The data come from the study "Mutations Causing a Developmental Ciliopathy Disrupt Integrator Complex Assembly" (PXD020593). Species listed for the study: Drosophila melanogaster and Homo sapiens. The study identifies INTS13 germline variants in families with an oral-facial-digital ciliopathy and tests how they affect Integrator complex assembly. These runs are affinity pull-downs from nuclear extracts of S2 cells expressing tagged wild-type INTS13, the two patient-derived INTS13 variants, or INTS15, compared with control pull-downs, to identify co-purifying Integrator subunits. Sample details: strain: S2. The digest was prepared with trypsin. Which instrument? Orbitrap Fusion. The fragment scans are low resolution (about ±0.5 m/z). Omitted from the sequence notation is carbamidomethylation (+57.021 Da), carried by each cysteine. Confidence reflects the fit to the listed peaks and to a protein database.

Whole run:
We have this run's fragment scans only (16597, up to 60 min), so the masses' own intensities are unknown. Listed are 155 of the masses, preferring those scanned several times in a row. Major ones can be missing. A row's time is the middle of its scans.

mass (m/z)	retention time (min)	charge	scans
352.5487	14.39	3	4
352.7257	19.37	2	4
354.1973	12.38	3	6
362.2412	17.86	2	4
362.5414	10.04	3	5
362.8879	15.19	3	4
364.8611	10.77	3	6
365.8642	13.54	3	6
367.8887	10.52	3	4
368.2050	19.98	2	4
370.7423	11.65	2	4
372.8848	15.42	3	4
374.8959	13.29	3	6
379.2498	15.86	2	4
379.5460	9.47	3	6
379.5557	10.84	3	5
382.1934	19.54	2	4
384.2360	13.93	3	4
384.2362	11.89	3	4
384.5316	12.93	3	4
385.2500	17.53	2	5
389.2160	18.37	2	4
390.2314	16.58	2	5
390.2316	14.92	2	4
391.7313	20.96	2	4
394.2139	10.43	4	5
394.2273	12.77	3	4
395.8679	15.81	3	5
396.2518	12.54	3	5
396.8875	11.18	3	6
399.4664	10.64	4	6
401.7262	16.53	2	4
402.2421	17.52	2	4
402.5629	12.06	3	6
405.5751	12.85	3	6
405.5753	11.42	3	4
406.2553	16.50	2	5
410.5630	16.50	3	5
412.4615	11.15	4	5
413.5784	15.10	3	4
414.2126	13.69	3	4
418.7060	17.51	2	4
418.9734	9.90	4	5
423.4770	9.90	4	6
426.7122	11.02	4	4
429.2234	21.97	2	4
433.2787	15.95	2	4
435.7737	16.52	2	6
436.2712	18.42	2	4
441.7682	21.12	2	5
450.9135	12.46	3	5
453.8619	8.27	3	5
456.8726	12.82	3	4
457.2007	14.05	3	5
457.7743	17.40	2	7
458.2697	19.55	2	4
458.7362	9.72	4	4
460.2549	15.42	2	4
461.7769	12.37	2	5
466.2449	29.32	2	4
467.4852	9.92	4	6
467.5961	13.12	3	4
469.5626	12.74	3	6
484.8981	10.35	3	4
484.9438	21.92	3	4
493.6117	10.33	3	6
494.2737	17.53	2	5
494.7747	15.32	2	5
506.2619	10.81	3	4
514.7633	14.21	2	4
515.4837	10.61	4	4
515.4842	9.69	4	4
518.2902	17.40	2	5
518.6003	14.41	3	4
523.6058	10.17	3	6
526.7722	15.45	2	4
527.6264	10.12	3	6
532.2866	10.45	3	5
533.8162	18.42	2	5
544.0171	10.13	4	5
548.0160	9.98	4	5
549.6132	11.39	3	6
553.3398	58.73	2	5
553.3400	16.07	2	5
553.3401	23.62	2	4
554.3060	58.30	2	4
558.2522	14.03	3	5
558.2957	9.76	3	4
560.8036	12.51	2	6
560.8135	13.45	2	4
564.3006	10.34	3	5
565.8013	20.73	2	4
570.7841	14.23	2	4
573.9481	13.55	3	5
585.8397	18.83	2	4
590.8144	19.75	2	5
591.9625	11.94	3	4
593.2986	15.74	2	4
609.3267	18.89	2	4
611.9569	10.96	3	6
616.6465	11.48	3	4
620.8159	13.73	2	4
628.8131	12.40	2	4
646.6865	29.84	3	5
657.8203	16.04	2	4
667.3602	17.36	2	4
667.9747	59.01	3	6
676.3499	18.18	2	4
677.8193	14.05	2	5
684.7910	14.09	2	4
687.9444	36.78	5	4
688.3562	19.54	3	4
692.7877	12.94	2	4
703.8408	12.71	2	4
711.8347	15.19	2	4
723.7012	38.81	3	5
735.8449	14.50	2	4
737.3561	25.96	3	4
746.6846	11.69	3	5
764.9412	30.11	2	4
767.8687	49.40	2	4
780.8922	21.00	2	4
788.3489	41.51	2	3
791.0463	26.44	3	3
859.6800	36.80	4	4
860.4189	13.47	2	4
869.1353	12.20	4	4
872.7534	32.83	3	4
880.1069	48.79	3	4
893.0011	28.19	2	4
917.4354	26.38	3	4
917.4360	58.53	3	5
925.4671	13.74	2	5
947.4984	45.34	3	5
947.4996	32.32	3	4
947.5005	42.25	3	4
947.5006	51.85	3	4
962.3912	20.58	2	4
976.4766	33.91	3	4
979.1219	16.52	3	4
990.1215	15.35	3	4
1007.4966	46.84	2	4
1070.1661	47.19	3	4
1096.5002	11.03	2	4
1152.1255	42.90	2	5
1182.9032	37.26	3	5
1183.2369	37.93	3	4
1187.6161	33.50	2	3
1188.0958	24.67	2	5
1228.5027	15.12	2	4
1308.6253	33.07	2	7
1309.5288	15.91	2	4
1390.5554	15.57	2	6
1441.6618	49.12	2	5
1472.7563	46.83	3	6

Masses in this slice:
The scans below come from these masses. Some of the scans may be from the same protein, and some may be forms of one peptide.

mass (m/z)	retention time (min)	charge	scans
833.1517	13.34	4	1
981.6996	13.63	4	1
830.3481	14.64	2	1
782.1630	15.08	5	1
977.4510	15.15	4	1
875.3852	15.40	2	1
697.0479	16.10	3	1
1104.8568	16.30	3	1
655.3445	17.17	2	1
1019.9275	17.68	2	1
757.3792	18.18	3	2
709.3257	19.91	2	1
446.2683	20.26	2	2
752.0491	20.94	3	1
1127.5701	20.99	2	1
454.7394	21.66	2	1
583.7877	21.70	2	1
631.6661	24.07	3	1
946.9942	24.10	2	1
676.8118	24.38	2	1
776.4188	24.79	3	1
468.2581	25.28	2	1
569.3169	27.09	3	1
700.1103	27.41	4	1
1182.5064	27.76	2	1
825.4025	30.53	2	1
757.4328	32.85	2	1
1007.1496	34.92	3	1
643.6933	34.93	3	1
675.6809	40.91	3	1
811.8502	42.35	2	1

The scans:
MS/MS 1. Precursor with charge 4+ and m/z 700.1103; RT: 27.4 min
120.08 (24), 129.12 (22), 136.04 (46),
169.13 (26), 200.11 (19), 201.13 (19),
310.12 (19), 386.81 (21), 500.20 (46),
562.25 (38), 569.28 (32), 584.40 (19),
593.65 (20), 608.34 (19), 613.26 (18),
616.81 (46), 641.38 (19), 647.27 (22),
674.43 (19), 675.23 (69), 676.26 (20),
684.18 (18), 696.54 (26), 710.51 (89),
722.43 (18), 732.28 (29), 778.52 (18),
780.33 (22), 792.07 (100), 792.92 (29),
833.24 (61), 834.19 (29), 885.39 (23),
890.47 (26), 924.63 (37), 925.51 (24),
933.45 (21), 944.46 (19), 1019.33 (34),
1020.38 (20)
Interpretation: EREFIPLLFHHYPVSVTYCVYK
Match confidence: 99%
From: Exosome complex component RRP45 (Rrp45, Q8T4A9)
Fragment assignments:
- 120.08: F immonium
- 129.12: y1-H2O
- 136.04: Y immonium
- 310.12: y2
- 386.81: b6^2
- 500.20: b8^2 or y12-H2O^3
- 562.25: b4
- 569.28: y4
- 593.65: b14^3
- 608.34: y10^2
- 647.27: a5
- 675.23: b5
- 676.26: b5 iso1
- 710.51: b11^2
- 732.28: y5
- 792.07: b12^2
- 833.24: y6
- 834.19: y6 iso1
- 885.39: b7
- 890.47: b14^2 or y21^3
- 924.63: b15-H2O^2
- 933.45: b15^2
- 1019.33: y8
- 1020.38: y8 iso1

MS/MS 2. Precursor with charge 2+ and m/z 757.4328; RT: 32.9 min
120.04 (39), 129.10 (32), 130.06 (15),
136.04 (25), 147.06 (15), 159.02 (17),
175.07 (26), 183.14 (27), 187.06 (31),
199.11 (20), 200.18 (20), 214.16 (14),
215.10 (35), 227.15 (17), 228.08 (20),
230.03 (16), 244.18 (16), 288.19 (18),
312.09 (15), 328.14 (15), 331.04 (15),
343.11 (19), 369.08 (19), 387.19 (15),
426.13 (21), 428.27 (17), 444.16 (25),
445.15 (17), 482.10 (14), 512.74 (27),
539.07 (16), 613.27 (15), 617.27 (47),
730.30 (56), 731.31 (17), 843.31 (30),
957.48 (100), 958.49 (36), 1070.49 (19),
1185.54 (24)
Interpretation: LTNDINLITEVLR
Match confidence: 99%
From: La-related protein Larp4B (Larp4B, Q9I7T7)
Fragment assignments:
- 175.07: y1
- 187.06: a2
- 215.10: b2
- 288.19: y2
- 312.09: b3-NH3
- 387.19: y3
- 426.13: b4-H2O
- 444.16: b4
- 539.07: b5-H2O
- 617.27: y5
- 730.30: y6
- 731.31: y6 iso1
- 843.31: y7
- 957.48: y8
- 958.49: y8 iso1
- 1070.49: y9
- 1185.54: y10

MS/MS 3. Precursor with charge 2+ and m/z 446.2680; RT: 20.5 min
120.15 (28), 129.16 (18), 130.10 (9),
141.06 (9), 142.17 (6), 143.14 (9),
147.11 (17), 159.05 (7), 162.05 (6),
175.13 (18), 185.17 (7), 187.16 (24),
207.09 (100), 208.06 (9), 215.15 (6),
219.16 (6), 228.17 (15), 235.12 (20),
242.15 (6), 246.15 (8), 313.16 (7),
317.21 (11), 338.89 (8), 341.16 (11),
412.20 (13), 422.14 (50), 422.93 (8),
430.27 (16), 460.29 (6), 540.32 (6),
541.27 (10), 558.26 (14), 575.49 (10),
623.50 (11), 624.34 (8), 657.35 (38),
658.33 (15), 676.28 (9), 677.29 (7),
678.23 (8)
Interpretation: SFVQLAVK
Match confidence: 99%
From: Exosome complex component RRP45 (Rrp45, Q8T4A9)
Fragment assignments:
- 120.15: F immonium
- 129.16: y1-H2O
- 147.11: y1
- 207.09: a2
- 228.17: y2-H2O
- 235.12: b2
- 246.15: y2
- 317.21: y3
- 430.27: y4
- 540.32: y5-H2O
- 558.26: y5 or b5-NH3
- 657.35: y6
- 658.33: y6 iso1

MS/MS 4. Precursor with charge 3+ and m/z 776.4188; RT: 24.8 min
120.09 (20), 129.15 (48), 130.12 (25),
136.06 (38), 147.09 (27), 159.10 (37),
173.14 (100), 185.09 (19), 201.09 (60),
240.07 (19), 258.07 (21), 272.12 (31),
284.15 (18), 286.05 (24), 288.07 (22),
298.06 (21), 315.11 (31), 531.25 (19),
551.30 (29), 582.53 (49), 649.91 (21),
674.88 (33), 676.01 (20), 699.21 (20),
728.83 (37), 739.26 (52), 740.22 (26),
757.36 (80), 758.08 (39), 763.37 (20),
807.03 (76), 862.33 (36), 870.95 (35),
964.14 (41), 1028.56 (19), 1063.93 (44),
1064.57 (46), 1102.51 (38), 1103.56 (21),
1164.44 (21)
Interpretation: SIAEWQVGPEKPQNIVYLQK
Match confidence: 99%
From: RE25260p (CG2396, Q8SXT6)
Fragment assignments:
- 129.15: y1-H2O
- 136.06: Y immonium
- 147.09: y1
- 159.10: W immonium
- 173.14: a2
- 201.09: b2
- 258.07: y2-NH3
- 272.12: b3
- 551.30: y4
- 728.83: y12^2
- 757.36: y13^2
- 763.37: y6
- 807.03: y14^2
- 870.95: y15^2
- 964.14: y16^2
- 1028.56: y17^2
- 1063.93: y18^2
- 1102.51: y9
- 1103.56: y9 iso1

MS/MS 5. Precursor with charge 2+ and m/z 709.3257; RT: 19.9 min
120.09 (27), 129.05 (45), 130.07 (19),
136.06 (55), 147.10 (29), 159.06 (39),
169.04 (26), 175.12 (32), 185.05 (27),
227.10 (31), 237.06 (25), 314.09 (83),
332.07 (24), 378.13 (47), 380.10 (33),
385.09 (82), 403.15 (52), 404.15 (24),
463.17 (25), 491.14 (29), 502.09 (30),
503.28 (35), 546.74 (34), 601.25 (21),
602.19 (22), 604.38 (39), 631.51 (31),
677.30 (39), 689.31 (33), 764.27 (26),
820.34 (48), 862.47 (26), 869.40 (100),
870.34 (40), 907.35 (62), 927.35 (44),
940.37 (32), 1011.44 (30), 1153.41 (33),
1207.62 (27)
Interpretation: YTDMSMSVVTQR
Match confidence: 99%
From: Cleavage and polyadenylation specificity factor 73 (Cpsf73, Q9VE51)
Fragment assignments:
- 175.12: y1
- 237.06: a2
- 380.10: b3
- 404.15: y3
- 503.28: y4
- 602.19: y5
- 689.31: y6
- 820.34: y7
- 907.35: y8
- 1153.41: y10

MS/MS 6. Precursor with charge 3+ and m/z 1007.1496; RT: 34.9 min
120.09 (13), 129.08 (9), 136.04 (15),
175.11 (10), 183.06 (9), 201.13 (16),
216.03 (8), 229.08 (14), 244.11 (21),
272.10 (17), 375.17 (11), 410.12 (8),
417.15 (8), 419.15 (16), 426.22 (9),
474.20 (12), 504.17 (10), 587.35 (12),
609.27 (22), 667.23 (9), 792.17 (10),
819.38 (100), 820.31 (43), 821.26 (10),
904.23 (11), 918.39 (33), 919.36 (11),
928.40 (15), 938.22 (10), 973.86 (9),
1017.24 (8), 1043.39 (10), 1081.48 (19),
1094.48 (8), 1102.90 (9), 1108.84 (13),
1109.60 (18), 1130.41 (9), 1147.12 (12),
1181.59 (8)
Interpretation: ENLANDTYLLSQMDSDQYVPIYTVAR
Match confidence: 90%
From: La-related protein Larp4B (Larp4B, Q9I7T7)
Fragment assignments:
- 136.04: Y immonium
- 175.11: y1
- 216.03: a2
- 229.08: y2-NH3
- 244.11: b2
- 410.12: b4-H2O or y7^2
- 609.27: y5
- 819.38: y7
- 820.31: y7 iso1
- 904.23: b8-NH3
- 918.39: y8
- 919.36: y8 iso1
- 1081.48: y9
- 1130.41: b10-NH3

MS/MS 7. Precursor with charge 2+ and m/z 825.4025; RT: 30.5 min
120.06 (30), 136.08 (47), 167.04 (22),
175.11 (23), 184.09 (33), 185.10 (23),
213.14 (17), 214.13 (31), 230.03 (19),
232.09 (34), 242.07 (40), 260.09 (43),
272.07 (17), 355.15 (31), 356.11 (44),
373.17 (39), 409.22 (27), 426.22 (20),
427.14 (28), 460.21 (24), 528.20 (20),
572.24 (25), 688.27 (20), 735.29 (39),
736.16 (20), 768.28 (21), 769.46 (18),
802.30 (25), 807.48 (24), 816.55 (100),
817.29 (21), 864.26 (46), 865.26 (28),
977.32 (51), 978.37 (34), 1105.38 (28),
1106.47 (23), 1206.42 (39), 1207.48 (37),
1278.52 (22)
Interpretation: QMLATQLEYYFSR
Match confidence: 99%
From: La-related protein Larp4B (Larp4B, Q9I7T7)
Fragment assignments:
- 120.06: F immonium
- 136.08: Y immonium
- 175.11: y1
- 232.09: a2
- 242.07: b2-H2O
- 260.09: b2
- 355.15: b3-H2O
- 356.11: b3-NH3
- 373.17: b3
- 409.22: y3
- 426.22: b4-H2O
- 427.14: b4-NH3
- 528.20: b5-NH3
- 572.24: y4
- 735.29: y5
- 736.16: y5 iso1
- 768.28: b7-H2O
- 816.55: prec-H2O^2
- 817.29: prec-NH3^2
- 864.26: y6
- 865.26: y6 iso1
- 977.32: y7
- 978.37: y7 iso1
- 1105.38: y8
- 1106.47: y8 iso1
- 1206.42: y9
- 1207.48: y9 iso1

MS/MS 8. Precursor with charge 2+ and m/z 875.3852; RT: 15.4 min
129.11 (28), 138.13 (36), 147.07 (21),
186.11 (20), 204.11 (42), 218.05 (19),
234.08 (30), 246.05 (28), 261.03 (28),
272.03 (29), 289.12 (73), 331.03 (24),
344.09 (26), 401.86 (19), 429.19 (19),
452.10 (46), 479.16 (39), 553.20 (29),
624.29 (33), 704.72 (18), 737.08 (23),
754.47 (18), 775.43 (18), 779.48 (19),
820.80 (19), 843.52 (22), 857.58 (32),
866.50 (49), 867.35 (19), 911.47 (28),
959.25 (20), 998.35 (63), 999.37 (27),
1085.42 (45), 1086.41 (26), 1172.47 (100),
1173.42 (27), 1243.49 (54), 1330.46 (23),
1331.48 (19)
Interpretation: SSNMSASSSSSLATSMSK
Match confidence: 99%
From: La-related protein Larp4B (Larp4B, Q9I7T7)
Fragment assignments:
- 129.11: y1-H2O
- 147.07: y1
- 234.08: y2
- 261.03: a3
- 272.03: b3-NH3
- 289.12: b3
- 452.10: y4
- 479.16: a5
- 553.20: y5
- 624.29: y6
- 779.48: y16-H2O^2
- 866.50: prec-H2O^2
- 911.47: y9
- 998.35: y10
- 999.37: y10 iso1
- 1085.42: y11
- 1086.41: y11 iso1
- 1172.47: y12
- 1173.42: y12 iso1
- 1243.49: y13
- 1330.46: y14
- 1331.48: y14 iso1

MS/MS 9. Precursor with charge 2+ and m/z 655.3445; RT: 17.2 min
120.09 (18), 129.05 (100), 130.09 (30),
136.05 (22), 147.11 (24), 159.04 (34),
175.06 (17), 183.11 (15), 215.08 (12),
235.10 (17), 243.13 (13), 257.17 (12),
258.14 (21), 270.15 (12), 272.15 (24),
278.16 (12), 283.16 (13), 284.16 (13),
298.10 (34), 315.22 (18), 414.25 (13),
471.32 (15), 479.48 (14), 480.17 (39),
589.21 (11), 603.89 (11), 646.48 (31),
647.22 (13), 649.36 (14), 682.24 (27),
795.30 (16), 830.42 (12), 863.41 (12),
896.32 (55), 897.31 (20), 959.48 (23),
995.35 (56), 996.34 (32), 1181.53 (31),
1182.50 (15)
Interpretation: KWVTISDTTMK
Match confidence: 99%
From: BCL7-like (BCL7-like, O76857)
Fragment assignments:
- 129.05: y1-H2O
- 147.11: y1
- 159.04: W immonium
- 278.16: y2
- 298.10: b2-NH3 or y5^2
- 315.22: b2
- 414.25: b3
- 480.17: y4
- 646.48: prec-H2O^2
- 647.22: prec-NH3^2
- 682.24: y6
- 795.30: y7
- 830.42: b7
- 896.32: y8
- 897.31: y8 iso1
- 995.35: y9
- 996.34: y9 iso1
- 1181.53: y10
- 1182.50: y10 iso1

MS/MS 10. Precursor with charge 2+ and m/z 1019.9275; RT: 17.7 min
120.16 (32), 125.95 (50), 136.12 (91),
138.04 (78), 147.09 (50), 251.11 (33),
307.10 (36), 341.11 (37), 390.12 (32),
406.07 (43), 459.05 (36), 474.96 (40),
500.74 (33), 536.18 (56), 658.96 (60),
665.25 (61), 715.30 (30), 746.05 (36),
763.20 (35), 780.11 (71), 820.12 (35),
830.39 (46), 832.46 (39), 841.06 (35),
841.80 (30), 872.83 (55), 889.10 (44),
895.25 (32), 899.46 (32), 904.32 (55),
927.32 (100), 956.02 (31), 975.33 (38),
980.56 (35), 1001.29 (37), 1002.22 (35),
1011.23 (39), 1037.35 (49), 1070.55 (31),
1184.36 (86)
Interpretation: YNQSCTTGTVFDETQCK
Match confidence: 99%
From: LD28763p (Pvf1, Q9VWP6)
Fragment assignments:
- 120.16: F immonium
- 147.09: y1
- 307.10: y2
- 406.07: b3
- 536.18: y4
- 665.25: y5
- 780.11: y6
- 927.32: y7
- 1011.23: prec-H2O^2
- 1184.36: y10

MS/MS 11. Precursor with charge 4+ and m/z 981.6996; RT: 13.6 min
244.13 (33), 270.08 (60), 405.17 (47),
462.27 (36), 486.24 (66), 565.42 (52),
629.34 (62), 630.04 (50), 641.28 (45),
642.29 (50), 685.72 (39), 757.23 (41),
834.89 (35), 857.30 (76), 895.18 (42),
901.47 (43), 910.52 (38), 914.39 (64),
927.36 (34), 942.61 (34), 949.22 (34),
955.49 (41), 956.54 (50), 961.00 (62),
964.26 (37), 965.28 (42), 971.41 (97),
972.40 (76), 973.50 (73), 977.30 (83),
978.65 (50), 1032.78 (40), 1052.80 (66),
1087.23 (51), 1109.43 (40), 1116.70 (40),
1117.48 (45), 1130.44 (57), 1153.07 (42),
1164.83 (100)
Interpretation: VGLYGSSPSNPHPQQHLM(ox)SSSTGSNVQSAGGTDGGGASHR isolated at M+1
Match confidence: 75%
Lower-ranked matches: anything else (25%)
From: La-related protein Larp4B (Larp4B, Q9I7T7), if the peptide is right
Fragment assignments:
- 270.08: b3
- 565.42: y13^2
- 641.28: y7
- 857.30: y9
- 914.39: y10
- 971.41: y11
- 972.40: y11 iso1
- 977.30: prec-H2O^4
- 1087.23: y33^3

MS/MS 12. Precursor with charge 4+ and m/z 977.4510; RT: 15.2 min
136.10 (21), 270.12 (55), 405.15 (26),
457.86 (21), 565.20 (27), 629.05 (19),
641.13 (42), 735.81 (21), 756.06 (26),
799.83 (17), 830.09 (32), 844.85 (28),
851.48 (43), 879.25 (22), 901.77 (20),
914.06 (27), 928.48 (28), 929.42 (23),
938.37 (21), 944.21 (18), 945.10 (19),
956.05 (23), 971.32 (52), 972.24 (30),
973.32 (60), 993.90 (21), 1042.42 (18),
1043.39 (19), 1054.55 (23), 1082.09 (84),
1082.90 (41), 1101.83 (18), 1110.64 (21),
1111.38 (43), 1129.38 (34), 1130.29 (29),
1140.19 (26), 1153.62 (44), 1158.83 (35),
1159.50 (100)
Interpretation: VGLYGSSPSNPHPQQHLMSSSTGSNVQSAGGTDGGGASHR
Match confidence: 90%
From: La-related protein Larp4B (Larp4B, Q9I7T7)
Fragment assignments:
- 136.10: Y immonium
- 270.12: b3
- 405.15: a4
- 457.86: y10^2
- 565.20: y13^2
- 641.13: y7
- 735.81: y16^2
- 756.06: y8
- 901.77: y20^2
- 914.06: y10
- 944.21: b10-H2O or y29-H2O^3
- 945.10: y21^2 or b10-NH3
- 956.05: b28^3
- 971.32: y11
- 972.24: y11 iso1
- 1042.42: y12
- 1054.55: y23^2
- 1082.09: y33^3
- 1101.83: y24-H2O^2
- 1129.38: y13
- 1130.29: y13 iso1
- 1158.83: y36^3

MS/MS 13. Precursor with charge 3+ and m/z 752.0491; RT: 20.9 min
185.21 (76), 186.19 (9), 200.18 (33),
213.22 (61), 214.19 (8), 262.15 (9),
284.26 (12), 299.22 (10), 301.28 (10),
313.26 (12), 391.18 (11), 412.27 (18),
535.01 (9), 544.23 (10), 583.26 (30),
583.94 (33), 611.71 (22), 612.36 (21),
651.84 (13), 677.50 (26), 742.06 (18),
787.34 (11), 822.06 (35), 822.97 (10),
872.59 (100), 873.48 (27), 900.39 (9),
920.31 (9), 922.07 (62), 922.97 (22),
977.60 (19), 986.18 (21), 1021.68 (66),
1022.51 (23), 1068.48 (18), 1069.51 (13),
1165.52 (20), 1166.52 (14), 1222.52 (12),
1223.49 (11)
Interpretation: VLAQVTCEMGPPALSRPNEGK
Match confidence: 99%
From: Exosome complex component RRP45 (Rrp45, Q8T4A9)
Fragment assignments:
- 185.21: a2
- 213.22: b2
- 284.26: b3
- 412.27: b4
- 535.01: y10^2
- 544.23: y5
- 583.26: y11^2
- 611.71: y12^2
- 612.36: b6
- 677.50: y13^2
- 742.06: y14^2
- 787.34: y7
- 822.06: y15^2
- 872.59: y16^2
- 900.39: y8
- 922.07: y17^2
- 986.18: y18^2
- 1021.68: y19^2
- 1068.48: y10
- 1069.51: y10 iso1
- 1165.52: y11
- 1166.52: y11 iso1
- 1222.52: y12
- 1223.49: y12 iso1

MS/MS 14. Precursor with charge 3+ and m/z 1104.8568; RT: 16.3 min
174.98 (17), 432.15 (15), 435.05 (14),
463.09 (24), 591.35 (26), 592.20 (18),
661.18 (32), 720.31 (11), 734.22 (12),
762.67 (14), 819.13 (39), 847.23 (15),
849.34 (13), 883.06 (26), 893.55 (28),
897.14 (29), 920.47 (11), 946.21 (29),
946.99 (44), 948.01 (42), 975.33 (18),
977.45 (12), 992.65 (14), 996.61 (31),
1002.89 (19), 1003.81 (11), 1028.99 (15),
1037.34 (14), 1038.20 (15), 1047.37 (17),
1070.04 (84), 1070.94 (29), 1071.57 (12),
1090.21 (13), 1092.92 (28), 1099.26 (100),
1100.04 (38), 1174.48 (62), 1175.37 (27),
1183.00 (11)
Interpretation: (pyro)-QTLHQQQQQAPQQHQVLSSSVESAGGDEQR
Match confidence: 99%
From: La-related protein Larp4B (Larp4B, Q9I7T7)
Fragment assignments:
- 174.98: y1
- 432.15: y3
- 463.09: b4
- 661.18: y6
- 819.13: y8
- 847.23: b7
- 893.55: y17^2
- 897.14: b15^2
- 946.21: b16^2
- 975.33: b8
- 996.61: y27^3
- 1002.89: b17^2
- 1037.34: b18-H2O^2
- 1047.37: y10
- 1070.04: y20^2
- 1090.21: b19^2
- 1174.48: b10
- 1175.37: b10 iso1
- 1183.00: b21^2

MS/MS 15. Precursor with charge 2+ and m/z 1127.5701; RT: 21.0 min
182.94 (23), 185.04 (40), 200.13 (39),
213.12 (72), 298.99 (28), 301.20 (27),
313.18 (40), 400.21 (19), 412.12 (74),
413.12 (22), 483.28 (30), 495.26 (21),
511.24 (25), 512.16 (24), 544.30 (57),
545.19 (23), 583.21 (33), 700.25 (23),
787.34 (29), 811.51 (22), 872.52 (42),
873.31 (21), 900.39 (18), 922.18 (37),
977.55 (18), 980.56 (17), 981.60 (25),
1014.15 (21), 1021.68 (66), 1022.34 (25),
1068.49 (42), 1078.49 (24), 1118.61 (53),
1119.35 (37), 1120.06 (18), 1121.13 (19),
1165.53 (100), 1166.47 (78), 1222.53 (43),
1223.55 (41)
The same neutral mass as scan 13, in a different charge state and at about the same time. The peaks in common include scan 13's y8, y10, y11, y11^2, y12, y16^2, y17^2 and y19^2.
Interpretation: VLAQVTCEMGPPALSRPNEGK
Match confidence: 99%
From: Exosome complex component RRP45 (Rrp45, Q8T4A9)
Fragment assignments:
- 185.04: a2
- 213.12: b2
- 412.12: b4
- 413.12: b4 iso1
- 483.28: a5
- 511.24: b5
- 544.30: y5
- 545.19: y5 iso1
- 583.21: y11^2
- 700.25: y6
- 787.34: y7
- 872.52: y16^2
- 900.39: y8
- 922.18: y17^2
- 1021.68: y19^2
- 1068.49: y10
- 1078.49: y20^2
- 1118.61: prec-H2O^2
- 1165.53: y11
- 1166.47: y11 iso1
- 1222.53: y12
- 1223.55: y12 iso1

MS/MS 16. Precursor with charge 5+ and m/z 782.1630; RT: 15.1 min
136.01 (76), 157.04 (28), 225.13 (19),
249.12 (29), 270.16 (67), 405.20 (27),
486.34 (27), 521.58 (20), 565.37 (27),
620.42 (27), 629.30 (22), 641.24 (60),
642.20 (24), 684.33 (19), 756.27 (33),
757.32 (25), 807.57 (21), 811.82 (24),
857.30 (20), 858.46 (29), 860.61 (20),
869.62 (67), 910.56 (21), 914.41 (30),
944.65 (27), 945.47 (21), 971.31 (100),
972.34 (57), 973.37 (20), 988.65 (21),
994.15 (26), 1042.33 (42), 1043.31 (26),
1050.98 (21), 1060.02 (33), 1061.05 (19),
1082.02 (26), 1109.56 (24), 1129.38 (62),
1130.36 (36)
The same neutral mass as scan 12, in a different charge state and at about the same time. The peaks in common include scan 12's y7, y8, y10, y11, y12, y13, y13^2 and y33^3.
Interpretation: VGLYGSSPSNPHPQQHLMSSSTGSNVQSAGGTDGGGASHR
Match confidence: 90%
From: La-related protein Larp4B (Larp4B, Q9I7T7)
Fragment assignments:
- 136.01: Y immonium
- 157.04: b2
- 270.16: b3
- 405.20: a4
- 486.34: y11^2
- 565.37: y13^2
- 629.30: y14^2
- 641.24: y7
- 642.20: y7 iso1
- 756.27: y8
- 857.30: y9
- 858.46: y19^2
- 914.41: y10
- 971.31: y11
- 972.34: y11 iso1
- 1042.33: y12
- 1043.31: y12 iso1
- 1082.02: y33^3
- 1129.38: y13
- 1130.36: y13 iso1

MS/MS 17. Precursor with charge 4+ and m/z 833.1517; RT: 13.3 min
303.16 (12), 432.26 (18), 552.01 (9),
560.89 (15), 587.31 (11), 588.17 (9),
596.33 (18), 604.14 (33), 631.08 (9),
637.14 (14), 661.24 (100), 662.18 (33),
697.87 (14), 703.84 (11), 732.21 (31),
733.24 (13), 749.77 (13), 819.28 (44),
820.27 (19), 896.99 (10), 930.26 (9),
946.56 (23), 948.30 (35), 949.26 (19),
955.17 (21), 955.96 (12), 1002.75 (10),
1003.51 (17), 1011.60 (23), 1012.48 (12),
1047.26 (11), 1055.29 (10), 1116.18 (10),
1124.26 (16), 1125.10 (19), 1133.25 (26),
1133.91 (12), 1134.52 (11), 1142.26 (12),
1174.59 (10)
Relative to scan 14, the neutral mass is about 17.03 Da heavier. Shared peaks include scan 14's y3, y6, y8 and y10. Shifted by that mass, divided by the ion's charge: scan 14's b16^2 to 955.17, b17^2 to 1011.60.
Interpretation: QTLHQQQQQAPQQHQVLSSSVESAGGDEQR
Match confidence: 90%
From: La-related protein Larp4B (Larp4B, Q9I7T7)
Fragment assignments:
- 303.16: y2
- 432.26: y3
- 560.89: b9^2
- 596.33: b10^2
- 604.14: y5
- 637.14: b16^3
- 661.24: y6
- 662.18: y6 iso1
- 703.84: b18^3
- 732.21: y7
- 733.24: y7 iso1
- 819.28: y8
- 820.27: y8 iso1
- 930.26: y9-H2O
- 948.30: y9
- 949.26: y9 iso1
- 955.17: b16^2
- 1011.60: b17^2
- 1047.26: y10
- 1055.29: b18^2
- 1134.52: y11
- 1142.26: b20^2

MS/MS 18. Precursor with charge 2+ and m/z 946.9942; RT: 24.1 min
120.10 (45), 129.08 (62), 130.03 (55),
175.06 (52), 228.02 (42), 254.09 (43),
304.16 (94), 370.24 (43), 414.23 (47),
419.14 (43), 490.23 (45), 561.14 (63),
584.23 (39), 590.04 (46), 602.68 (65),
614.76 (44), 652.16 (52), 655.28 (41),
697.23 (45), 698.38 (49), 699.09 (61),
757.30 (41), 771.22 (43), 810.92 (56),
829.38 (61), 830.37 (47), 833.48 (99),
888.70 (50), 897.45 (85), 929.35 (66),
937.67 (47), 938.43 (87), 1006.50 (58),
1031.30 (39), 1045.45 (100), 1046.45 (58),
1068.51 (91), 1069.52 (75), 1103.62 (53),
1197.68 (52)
Interpretation: VQGALDLQSGILHAADER
Match confidence: 99%
From: 26S proteasome non-ATPase regulatory subunit 11 (Rpn6, Q7KLV9)
Fragment assignments:
- 175.06: y1
- 228.02: b2
- 304.16: y2
- 419.14: y3
- 490.23: y4
- 561.14: y5
- 584.23: b6
- 655.28: y12^2
- 697.23: b7
- 698.38: y6
- 833.48: y16^2
- 897.45: y17^2
- 937.67: prec-H2O^2
- 1068.51: y10
- 1069.52: y10 iso1

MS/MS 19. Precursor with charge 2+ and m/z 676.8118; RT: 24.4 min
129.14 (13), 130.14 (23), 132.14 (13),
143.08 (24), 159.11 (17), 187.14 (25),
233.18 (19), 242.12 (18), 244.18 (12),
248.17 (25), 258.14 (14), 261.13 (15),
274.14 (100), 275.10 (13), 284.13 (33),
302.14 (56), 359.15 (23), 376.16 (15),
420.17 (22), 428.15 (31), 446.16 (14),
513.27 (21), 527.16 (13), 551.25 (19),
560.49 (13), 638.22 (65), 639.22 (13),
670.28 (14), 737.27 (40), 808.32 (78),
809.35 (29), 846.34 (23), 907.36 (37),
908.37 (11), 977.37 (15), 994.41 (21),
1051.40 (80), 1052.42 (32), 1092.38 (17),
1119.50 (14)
Interpretation: DWGSVAVSMGDTK
Match confidence: 99%
From: Exosome complex component RRP45 (Rrp45, Q8T4A9)
Fragment assignments:
- 129.14: y1-H2O
- 159.11: W immonium
- 248.17: y2
- 274.14: a2
- 284.13: b2-H2O
- 302.14: b2
- 359.15: b3
- 420.17: y4
- 428.15: b4-H2O
- 446.16: b4
- 527.16: b5-H2O
- 551.25: y5
- 638.22: y6
- 639.22: y6 iso1
- 737.27: y7
- 808.32: y8
- 809.35: y8 iso1
- 907.36: y9
- 908.37: y9 iso1
- 977.37: y10-NH3
- 994.41: y10
- 1051.40: y11
- 1052.42: y11 iso1

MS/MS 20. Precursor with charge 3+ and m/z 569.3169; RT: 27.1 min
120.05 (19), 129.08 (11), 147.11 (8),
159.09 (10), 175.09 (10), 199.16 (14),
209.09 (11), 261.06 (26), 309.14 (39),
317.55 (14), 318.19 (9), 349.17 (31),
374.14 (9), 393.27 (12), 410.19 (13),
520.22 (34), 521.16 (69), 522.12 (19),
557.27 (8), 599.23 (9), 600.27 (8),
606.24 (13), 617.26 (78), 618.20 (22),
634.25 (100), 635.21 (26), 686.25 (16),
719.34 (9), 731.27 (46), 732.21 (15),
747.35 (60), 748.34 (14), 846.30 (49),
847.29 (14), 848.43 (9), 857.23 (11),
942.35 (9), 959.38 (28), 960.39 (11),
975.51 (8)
Interpretation: HALAQLLIDNPPFTR
Match confidence: 99%
From: Transcription initiation factor TFIID subunit 2 (Taf2, Q24325)
Fragment assignments:
- 120.05: F immonium
- 175.09: y1
- 209.09: b2
- 261.06: b5^2 or y4^2
- 309.14: y5^2
- 317.55: b6^2
- 374.14: b7^2
- 393.27: b4
- 520.22: y4
- 521.16: b5
- 522.12: b5 iso1
- 599.23: y5-H2O
- 606.24: a6
- 617.26: y5
- 618.20: y5 iso1
- 634.25: b6
- 635.21: b6 iso1
- 731.27: y6
- 732.21: y6 iso1
- 747.35: b7
- 748.34: b7 iso1
- 846.30: y7
- 847.29: y7 iso1
- 942.35: y8-NH3
- 959.38: y8
- 960.39: y8 iso1
- 975.51: b9

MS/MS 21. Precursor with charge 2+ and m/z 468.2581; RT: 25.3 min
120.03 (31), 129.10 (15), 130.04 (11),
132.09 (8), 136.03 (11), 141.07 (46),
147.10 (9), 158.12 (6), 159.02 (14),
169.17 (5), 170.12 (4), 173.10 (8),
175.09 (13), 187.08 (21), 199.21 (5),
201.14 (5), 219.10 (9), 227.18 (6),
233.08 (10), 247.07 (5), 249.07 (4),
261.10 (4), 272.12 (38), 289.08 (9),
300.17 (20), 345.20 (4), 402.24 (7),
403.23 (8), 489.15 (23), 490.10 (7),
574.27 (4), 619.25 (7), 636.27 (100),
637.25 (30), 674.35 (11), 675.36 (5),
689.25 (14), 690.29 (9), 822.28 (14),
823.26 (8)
Interpretation: LWFSINR
Match confidence: 99%
From: Transcription initiation factor TFIID subunit 2 (Taf2, Q24325)
Fragment assignments:
- 120.03: F immonium
- 158.12: y1-NH3
- 159.02: W immonium
- 175.09: y1
- 272.12: a2
- 289.08: y2
- 300.17: b2
- 402.24: y3
- 489.15: y4
- 490.10: y4 iso1
- 636.27: y5
- 637.25: y5 iso1
- 822.28: y6
- 823.26: y6 iso1

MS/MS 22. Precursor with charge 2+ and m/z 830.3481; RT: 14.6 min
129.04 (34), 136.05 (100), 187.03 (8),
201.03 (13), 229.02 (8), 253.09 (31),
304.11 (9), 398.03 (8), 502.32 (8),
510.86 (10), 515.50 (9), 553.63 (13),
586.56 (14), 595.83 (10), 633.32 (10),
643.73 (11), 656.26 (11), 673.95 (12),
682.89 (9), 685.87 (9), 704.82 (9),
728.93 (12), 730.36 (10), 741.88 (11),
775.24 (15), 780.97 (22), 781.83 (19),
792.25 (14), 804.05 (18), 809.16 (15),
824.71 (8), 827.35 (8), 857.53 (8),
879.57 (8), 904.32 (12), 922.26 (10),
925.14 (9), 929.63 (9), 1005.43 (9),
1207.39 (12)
Interpretation: KIDSTDDETSDAEYA
Match confidence: 90%
From: Nipped-B protein (Nipped-B, Q7PLI2)
Fragment assignments:
- 136.05: Y immonium
- 253.09: y2
- 775.24: b7
- 904.32: b8
- 1005.43: b9
- 1207.39: b11

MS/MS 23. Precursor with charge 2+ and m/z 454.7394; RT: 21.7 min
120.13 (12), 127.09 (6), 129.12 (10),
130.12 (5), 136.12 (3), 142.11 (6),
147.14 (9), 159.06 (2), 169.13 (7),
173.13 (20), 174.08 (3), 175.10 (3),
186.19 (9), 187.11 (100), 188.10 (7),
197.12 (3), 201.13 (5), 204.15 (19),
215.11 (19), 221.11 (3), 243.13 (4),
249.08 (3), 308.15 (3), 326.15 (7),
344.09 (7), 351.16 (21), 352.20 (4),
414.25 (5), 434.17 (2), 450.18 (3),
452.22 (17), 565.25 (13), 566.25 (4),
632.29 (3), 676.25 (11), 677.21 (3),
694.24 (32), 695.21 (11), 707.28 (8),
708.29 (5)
Interpretation: DVELTFGK
Match confidence: 99%
From: Exosome complex component RRP45 (Rrp45, Q8T4A9)
Fragment assignments:
- 120.13: F immonium
- 129.12: y1-H2O
- 147.14: y1
- 187.11: a2
- 197.12: b2-H2O
- 204.15: y2
- 215.11: b2
- 326.15: b3-H2O
- 344.09: b3
- 351.16: y3
- 352.20: y3 iso1
- 434.17: y4-H2O
- 452.22: y4
- 565.25: y5
- 566.25: y5 iso1
- 676.25: y6-H2O
- 677.21: y6-H2O iso1
- 694.24: y6
- 695.21: y6 iso1

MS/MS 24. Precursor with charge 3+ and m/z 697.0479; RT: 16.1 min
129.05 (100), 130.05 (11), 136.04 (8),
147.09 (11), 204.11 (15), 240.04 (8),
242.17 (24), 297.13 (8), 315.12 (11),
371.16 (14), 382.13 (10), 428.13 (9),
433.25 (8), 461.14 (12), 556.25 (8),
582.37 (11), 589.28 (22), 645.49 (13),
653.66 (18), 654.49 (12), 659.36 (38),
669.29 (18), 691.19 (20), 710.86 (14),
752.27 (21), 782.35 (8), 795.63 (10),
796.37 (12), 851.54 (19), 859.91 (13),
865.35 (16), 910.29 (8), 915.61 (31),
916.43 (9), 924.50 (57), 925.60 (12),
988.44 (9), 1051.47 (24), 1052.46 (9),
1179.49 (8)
Interpretation: IKEQGILQQGELYKQEGK
Match confidence: 99%
From: 26S proteasome non-ATPase regulatory subunit 11 (Rpn6, Q7KLV9)
Fragment assignments:
- 129.05: y1-H2O
- 136.04: Y immonium
- 147.09: y1
- 204.11: y2
- 242.17: b2
- 315.12: y3-H2O
- 371.16: b3
- 433.25: y7^2
- 461.14: y4
- 556.25: b5
- 589.28: y5
- 645.49: y11-H2O^2
- 659.36: y17^3
- 669.29: b6 or b12^2
- 691.19: prec-H2O^3
- 710.86: y12^2
- 752.27: y6
- 782.35: b7
- 796.37: y14^2
- 859.91: y15^2
- 865.35: y7
- 915.61: y16-H2O^2
- 924.50: y16^2
- 988.44: y17^2
- 1051.47: y9
- 1052.46: y9 iso1
- 1179.49: y10

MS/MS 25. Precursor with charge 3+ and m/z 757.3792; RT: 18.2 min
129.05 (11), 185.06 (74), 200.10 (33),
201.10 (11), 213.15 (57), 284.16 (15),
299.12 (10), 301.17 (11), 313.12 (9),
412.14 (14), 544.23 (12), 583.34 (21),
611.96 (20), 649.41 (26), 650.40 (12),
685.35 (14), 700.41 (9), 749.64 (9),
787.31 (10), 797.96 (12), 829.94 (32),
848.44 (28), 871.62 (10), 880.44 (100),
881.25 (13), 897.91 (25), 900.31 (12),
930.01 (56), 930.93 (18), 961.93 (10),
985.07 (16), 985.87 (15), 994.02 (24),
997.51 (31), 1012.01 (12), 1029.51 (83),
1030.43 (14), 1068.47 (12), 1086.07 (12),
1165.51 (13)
Compared with scan 15, the neutral mass is about 15.99 Da heavier. Recurring here: scan 15's b4, y5, y6, y7, y8, y10, y11 and y11^2. Shifted by that mass, divided by the ion's charge: scan 15's y16^2 to 880.44, y17^2 to 930.01, y19^2 to 1029.51, y20^2 to 1086.07.
Interpretation: VLAQVTCEM(ox)GPPALSRPNEGK
Match confidence: 99%
From: Exosome complex component RRP45 (Rrp45, Q8T4A9)
Fragment assignments:
- 129.05: y1-H2O
- 185.06: a2
- 213.15: b2
- 284.16: b3
- 412.14: b4
- 544.23: y5
- 583.34: y11^2
- 611.96: y12^2
- 685.35: y13^2
- 700.41: y6
- 749.64: y14^2
- 787.31: y7
- 829.94: y15^2
- 880.44: y16^2
- 900.31: y8
- 930.01: y17^2
- 985.07: y18-H2O^2
- 994.02: y18^2
- 1029.51: y19^2
- 1068.47: y10
- 1086.07: y20^2
- 1165.51: y11

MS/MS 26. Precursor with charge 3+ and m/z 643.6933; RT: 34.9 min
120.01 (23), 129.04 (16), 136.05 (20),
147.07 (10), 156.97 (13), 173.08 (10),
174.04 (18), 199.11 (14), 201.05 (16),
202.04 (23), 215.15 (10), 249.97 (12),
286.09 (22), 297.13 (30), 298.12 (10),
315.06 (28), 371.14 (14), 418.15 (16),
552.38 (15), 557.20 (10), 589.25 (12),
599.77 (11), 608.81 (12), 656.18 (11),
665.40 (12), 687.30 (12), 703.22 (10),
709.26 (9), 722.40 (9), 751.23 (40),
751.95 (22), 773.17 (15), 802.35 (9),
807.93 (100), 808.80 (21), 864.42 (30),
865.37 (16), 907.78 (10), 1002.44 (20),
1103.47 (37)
Interpretation: NSILGDILTSIDRLPSSK
Match confidence: 99%
From: Nipped-B protein (Nipped-B, Q7PLI2)
Fragment assignments:
- 129.04: y1-H2O
- 147.07: y1
- 174.04: a2
- 202.04: b2
- 297.13: b3-H2O
- 315.06: b3
- 418.15: y4
- 552.38: y10^2
- 599.77: y11-H2O^2 or y17-H2O^3
- 608.81: y11^2
- 665.40: y12^2
- 687.30: y6
- 751.23: y14^2
- 802.35: y7
- 807.93: y15^2
- 864.42: y16^2
- 907.78: y17^2
- 1002.44: y9
- 1103.47: y10

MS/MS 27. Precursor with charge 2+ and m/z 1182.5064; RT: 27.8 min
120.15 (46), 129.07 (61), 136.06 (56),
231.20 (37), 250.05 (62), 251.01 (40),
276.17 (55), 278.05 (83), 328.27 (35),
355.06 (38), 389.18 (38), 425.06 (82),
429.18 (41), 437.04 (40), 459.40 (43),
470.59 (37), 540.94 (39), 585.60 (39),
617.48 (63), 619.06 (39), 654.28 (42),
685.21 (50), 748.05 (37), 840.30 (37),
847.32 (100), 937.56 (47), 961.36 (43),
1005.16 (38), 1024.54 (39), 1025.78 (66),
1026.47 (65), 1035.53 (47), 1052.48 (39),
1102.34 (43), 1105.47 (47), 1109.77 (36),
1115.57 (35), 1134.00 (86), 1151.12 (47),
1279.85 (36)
Interpretation: NYFAGTEDEDEFVDDEVIEK
Match confidence: 90%
From: Nipped-B protein (Nipped-B, Q7PLI2)
Fragment assignments:
- 120.15: F immonium
- 129.07: y1-H2O
- 136.06: Y immonium
- 250.05: a2
- 276.17: y2
- 278.05: b2
- 389.18: y3
- 425.06: b3
- 654.28: b6
- 847.32: y7

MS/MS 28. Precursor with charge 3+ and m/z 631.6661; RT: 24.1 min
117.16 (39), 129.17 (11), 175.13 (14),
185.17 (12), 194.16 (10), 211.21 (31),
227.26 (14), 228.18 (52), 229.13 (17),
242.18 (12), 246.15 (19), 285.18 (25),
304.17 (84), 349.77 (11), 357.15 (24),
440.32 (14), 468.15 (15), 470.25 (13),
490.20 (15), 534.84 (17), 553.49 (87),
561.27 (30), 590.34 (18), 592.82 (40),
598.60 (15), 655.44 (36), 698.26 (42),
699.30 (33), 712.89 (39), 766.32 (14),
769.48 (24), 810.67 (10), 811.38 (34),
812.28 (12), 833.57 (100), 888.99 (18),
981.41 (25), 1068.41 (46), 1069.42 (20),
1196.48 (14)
The same neutral mass as scan 18, at another charge and at about the same time. The peaks in common include scan 18's y1, y2, y4, y5, y6, y10, y12^2 and y16^2.
Interpretation: VQGALDLQSGILHAADER
Match confidence: 99%
From: 26S proteasome non-ATPase regulatory subunit 11 (Rpn6, Q7KLV9)
Fragment assignments:
- 175.13: y1
- 228.18: b2
- 285.18: b3
- 304.17: y2
- 349.77: y6^2
- 357.15: y10^3
- 490.20: y4
- 534.84: y10^2
- 561.27: y5
- 655.44: y12^2
- 698.26: y6
- 712.89: y13^2
- 769.48: y14^2
- 811.38: y7
- 812.28: y7 iso1
- 833.57: y16^2
- 981.41: y9
- 1068.41: y10
- 1069.42: y10 iso1
- 1196.48: y11

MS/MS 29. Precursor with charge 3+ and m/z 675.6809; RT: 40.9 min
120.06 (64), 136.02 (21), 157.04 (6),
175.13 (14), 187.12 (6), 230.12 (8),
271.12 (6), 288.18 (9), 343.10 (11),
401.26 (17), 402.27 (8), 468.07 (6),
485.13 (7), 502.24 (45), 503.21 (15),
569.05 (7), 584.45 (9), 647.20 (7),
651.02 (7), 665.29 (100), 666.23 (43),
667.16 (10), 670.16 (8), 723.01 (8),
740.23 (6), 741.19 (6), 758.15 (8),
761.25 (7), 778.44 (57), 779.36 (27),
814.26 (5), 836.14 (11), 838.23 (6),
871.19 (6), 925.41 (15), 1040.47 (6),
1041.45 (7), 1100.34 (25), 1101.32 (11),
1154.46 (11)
Interpretation: GPDNTTTALNDFLYTLLR
Match confidence: 99%
From: Nipped-B protein (Nipped-B, Q7PLI2)
Fragment assignments:
- 120.06: F immonium
- 136.02: Y immonium
- 157.04: y1-H2O
- 175.13: y1
- 271.12: y2-NH3
- 288.18: y2
- 401.26: y3
- 468.07: b5-NH3
- 485.13: b5
- 502.24: y4
- 503.21: y4 iso1
- 647.20: y5-H2O
- 665.29: y5
- 666.23: y5 iso1
- 740.23: b8-H2O
- 741.19: b8-NH3
- 758.15: b8
- 778.44: y6
- 779.36: y6 iso1
- 871.19: b9
- 925.41: y7
- 1040.47: y8
- 1100.34: b11
- 1101.32: b11 iso1
- 1154.46: y9

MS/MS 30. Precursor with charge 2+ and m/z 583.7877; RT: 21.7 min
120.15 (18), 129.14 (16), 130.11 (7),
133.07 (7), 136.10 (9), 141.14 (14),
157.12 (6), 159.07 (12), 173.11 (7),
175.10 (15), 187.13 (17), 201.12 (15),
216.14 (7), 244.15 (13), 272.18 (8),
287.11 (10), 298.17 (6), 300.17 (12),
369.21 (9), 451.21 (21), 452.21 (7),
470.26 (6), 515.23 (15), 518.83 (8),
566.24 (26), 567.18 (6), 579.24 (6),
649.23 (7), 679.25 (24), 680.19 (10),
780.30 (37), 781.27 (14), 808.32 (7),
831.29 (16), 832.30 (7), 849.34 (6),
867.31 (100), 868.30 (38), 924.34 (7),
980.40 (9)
Interpretation: ADISTIDFER
Match confidence: 99%
From: LD24355p (Dmel\CG3163, Q9W1C8)
Fragment assignments:
- 120.15: F immonium
- 157.12: y1-H2O
- 159.07: a2
- 175.10: y1
- 187.13: b2
- 272.18: a3
- 287.11: y2-NH3
- 300.17: b3
- 369.21: b4-H2O
- 451.21: y3
- 452.21: y3 iso1
- 470.26: b5-H2O
- 566.24: y4
- 567.18: y4 iso1
- 679.25: y5
- 680.19: y5 iso1
- 780.30: y6
- 781.27: y6 iso1
- 849.34: y7-H2O
- 867.31: y7
- 868.30: y7 iso1
- 980.40: y8

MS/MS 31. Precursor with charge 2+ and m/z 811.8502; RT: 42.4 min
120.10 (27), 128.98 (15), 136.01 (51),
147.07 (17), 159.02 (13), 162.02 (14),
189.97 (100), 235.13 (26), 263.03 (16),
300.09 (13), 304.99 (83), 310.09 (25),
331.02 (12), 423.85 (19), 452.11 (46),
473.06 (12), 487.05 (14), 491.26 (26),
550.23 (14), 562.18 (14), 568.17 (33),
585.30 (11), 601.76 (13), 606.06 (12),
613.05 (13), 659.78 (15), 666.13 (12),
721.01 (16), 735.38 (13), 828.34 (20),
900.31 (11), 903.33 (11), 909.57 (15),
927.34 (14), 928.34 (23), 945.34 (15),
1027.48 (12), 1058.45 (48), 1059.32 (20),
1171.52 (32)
Interpretation: (ac)-M(ox)DFIDDFIEEYK
Match confidence: 99%
From: LD24355p (Dmel\CG3163, Q9W1C8)
Fragment assignments:
- 120.10: F immonium
- 128.98: y1-H2O
- 136.01: Y immonium
- 147.07: y1
- 162.02: a1
- 189.97: b1
- 304.99: b2
- 310.09: y2
- 452.11: b3
- 550.23: y4-H2O
- 568.17: y4
- 659.78: y10^2
- 828.34: y6
- 1058.45: y8
- 1059.32: y8 iso1
- 1171.52: y9

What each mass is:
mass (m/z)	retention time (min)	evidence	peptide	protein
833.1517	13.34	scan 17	QTLHQQQQQAPQQHQVLSSSVESAGGDEQR	Larp4B
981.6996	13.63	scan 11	VGLYGSSPSNPHPQQHLM(ox)SSSTGSNVQSAGGTDGGGASHR isolated at M+1 (uncertain)	Larp4B, if the peptide is right
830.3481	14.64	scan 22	KIDSTDDETSDAEYA	Nipped-B
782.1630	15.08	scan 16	VGLYGSSPSNPHPQQHLMSSSTGSNVQSAGGTDGGGASHR	Larp4B
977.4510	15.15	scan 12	VGLYGSSPSNPHPQQHLMSSSTGSNVQSAGGTDGGGASHR	Larp4B
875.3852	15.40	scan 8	SSNMSASSSSSLATSMSK	Larp4B
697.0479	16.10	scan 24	IKEQGILQQGELYKQEGK	Rpn6
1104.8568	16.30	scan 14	(pyro)-QTLHQQQQQAPQQHQVLSSSVESAGGDEQR	Larp4B
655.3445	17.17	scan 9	KWVTISDTTMK	BCL7-like
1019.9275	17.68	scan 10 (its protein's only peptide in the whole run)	YNQSCTTGTVFDETQCK	Pvf1 (rests on one peptide)
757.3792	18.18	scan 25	VLAQVTCEM(ox)GPPALSRPNEGK	Rrp45
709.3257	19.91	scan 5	YTDMSMSVVTQR	Cpsf73
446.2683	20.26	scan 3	SFVQLAVK	Rrp45
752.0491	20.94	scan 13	VLAQVTCEMGPPALSRPNEGK	Rrp45
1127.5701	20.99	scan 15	VLAQVTCEMGPPALSRPNEGK	Rrp45
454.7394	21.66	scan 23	DVELTFGK	Rrp45
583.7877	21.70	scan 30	ADISTIDFER	LD24355p (Q9W1C8)
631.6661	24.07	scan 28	VQGALDLQSGILHAADER	Rpn6
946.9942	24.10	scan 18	VQGALDLQSGILHAADER	Rpn6
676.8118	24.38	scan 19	DWGSVAVSMGDTK	Rrp45
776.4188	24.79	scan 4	SIAEWQVGPEKPQNIVYLQK	RE25260p (Q8SXT6)
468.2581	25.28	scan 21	LWFSINR	Taf2
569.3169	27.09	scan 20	HALAQLLIDNPPFTR	Taf2
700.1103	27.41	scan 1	EREFIPLLFHHYPVSVTYCVYK	Rrp45
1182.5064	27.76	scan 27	NYFAGTEDEDEFVDDEVIEK	Nipped-B
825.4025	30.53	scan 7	QMLATQLEYYFSR	Larp4B
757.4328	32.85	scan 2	LTNDINLITEVLR	Larp4B
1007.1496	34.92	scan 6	ENLANDTYLLSQMDSDQYVPIYTVAR	Larp4B
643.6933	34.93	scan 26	NSILGDILTSIDRLPSSK	Nipped-B
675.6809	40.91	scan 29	GPDNTTTALNDFLYTLLR	Nipped-B
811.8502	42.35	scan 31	(ac)-M(ox)DFIDDFIEEYK	LD24355p (Q9W1C8)

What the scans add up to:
- Scans 1, 3, 13, 15, 19, 23 and 25: 5 peptides of Exosome complex component RRP45 (Rrp45, Q8T4A9). These scans cover residues 18-25, 40-81 and 185-206 of its 412 residues.
- Scans 2, 6, 7, 8, 12, 14, 16 and 17: 6 peptides of La-related protein Larp4B (Larp4B, Q9I7T7). These scans cover residues 270-308, 315-327, 810-827, 855-894 and 1101-1130 of its 1531 residues. Scan 11 may belong here too.
- Scans 18, 24 and 28: 2 peptides of 26S proteasome non-ATPase regulatory subunit 11 (Rpn6, Q7KLV9). These scans cover residues 45-62 and 206-223 of its 422 residues.
- Scans 20 and 21: 2 peptides of Transcription initiation factor TFIID subunit 2 (Taf2, Q24325). These scans cover residues 929-943 and 958-964 of its 1221 residues.
- Scans 22, 26, 27 and 29: 4 peptides of Nipped-B protein (Nipped-B, Q7PLI2). These scans cover residues 577-596, 741-758, 1756-1773 and 2063-2077 of its 2077 residues.
- Scans 30 and 31: 2 peptides of LD24355p (Dmel\CG3163, Q9W1C8). These scans cover residues 1-12 and 281-290 of its 368 residues.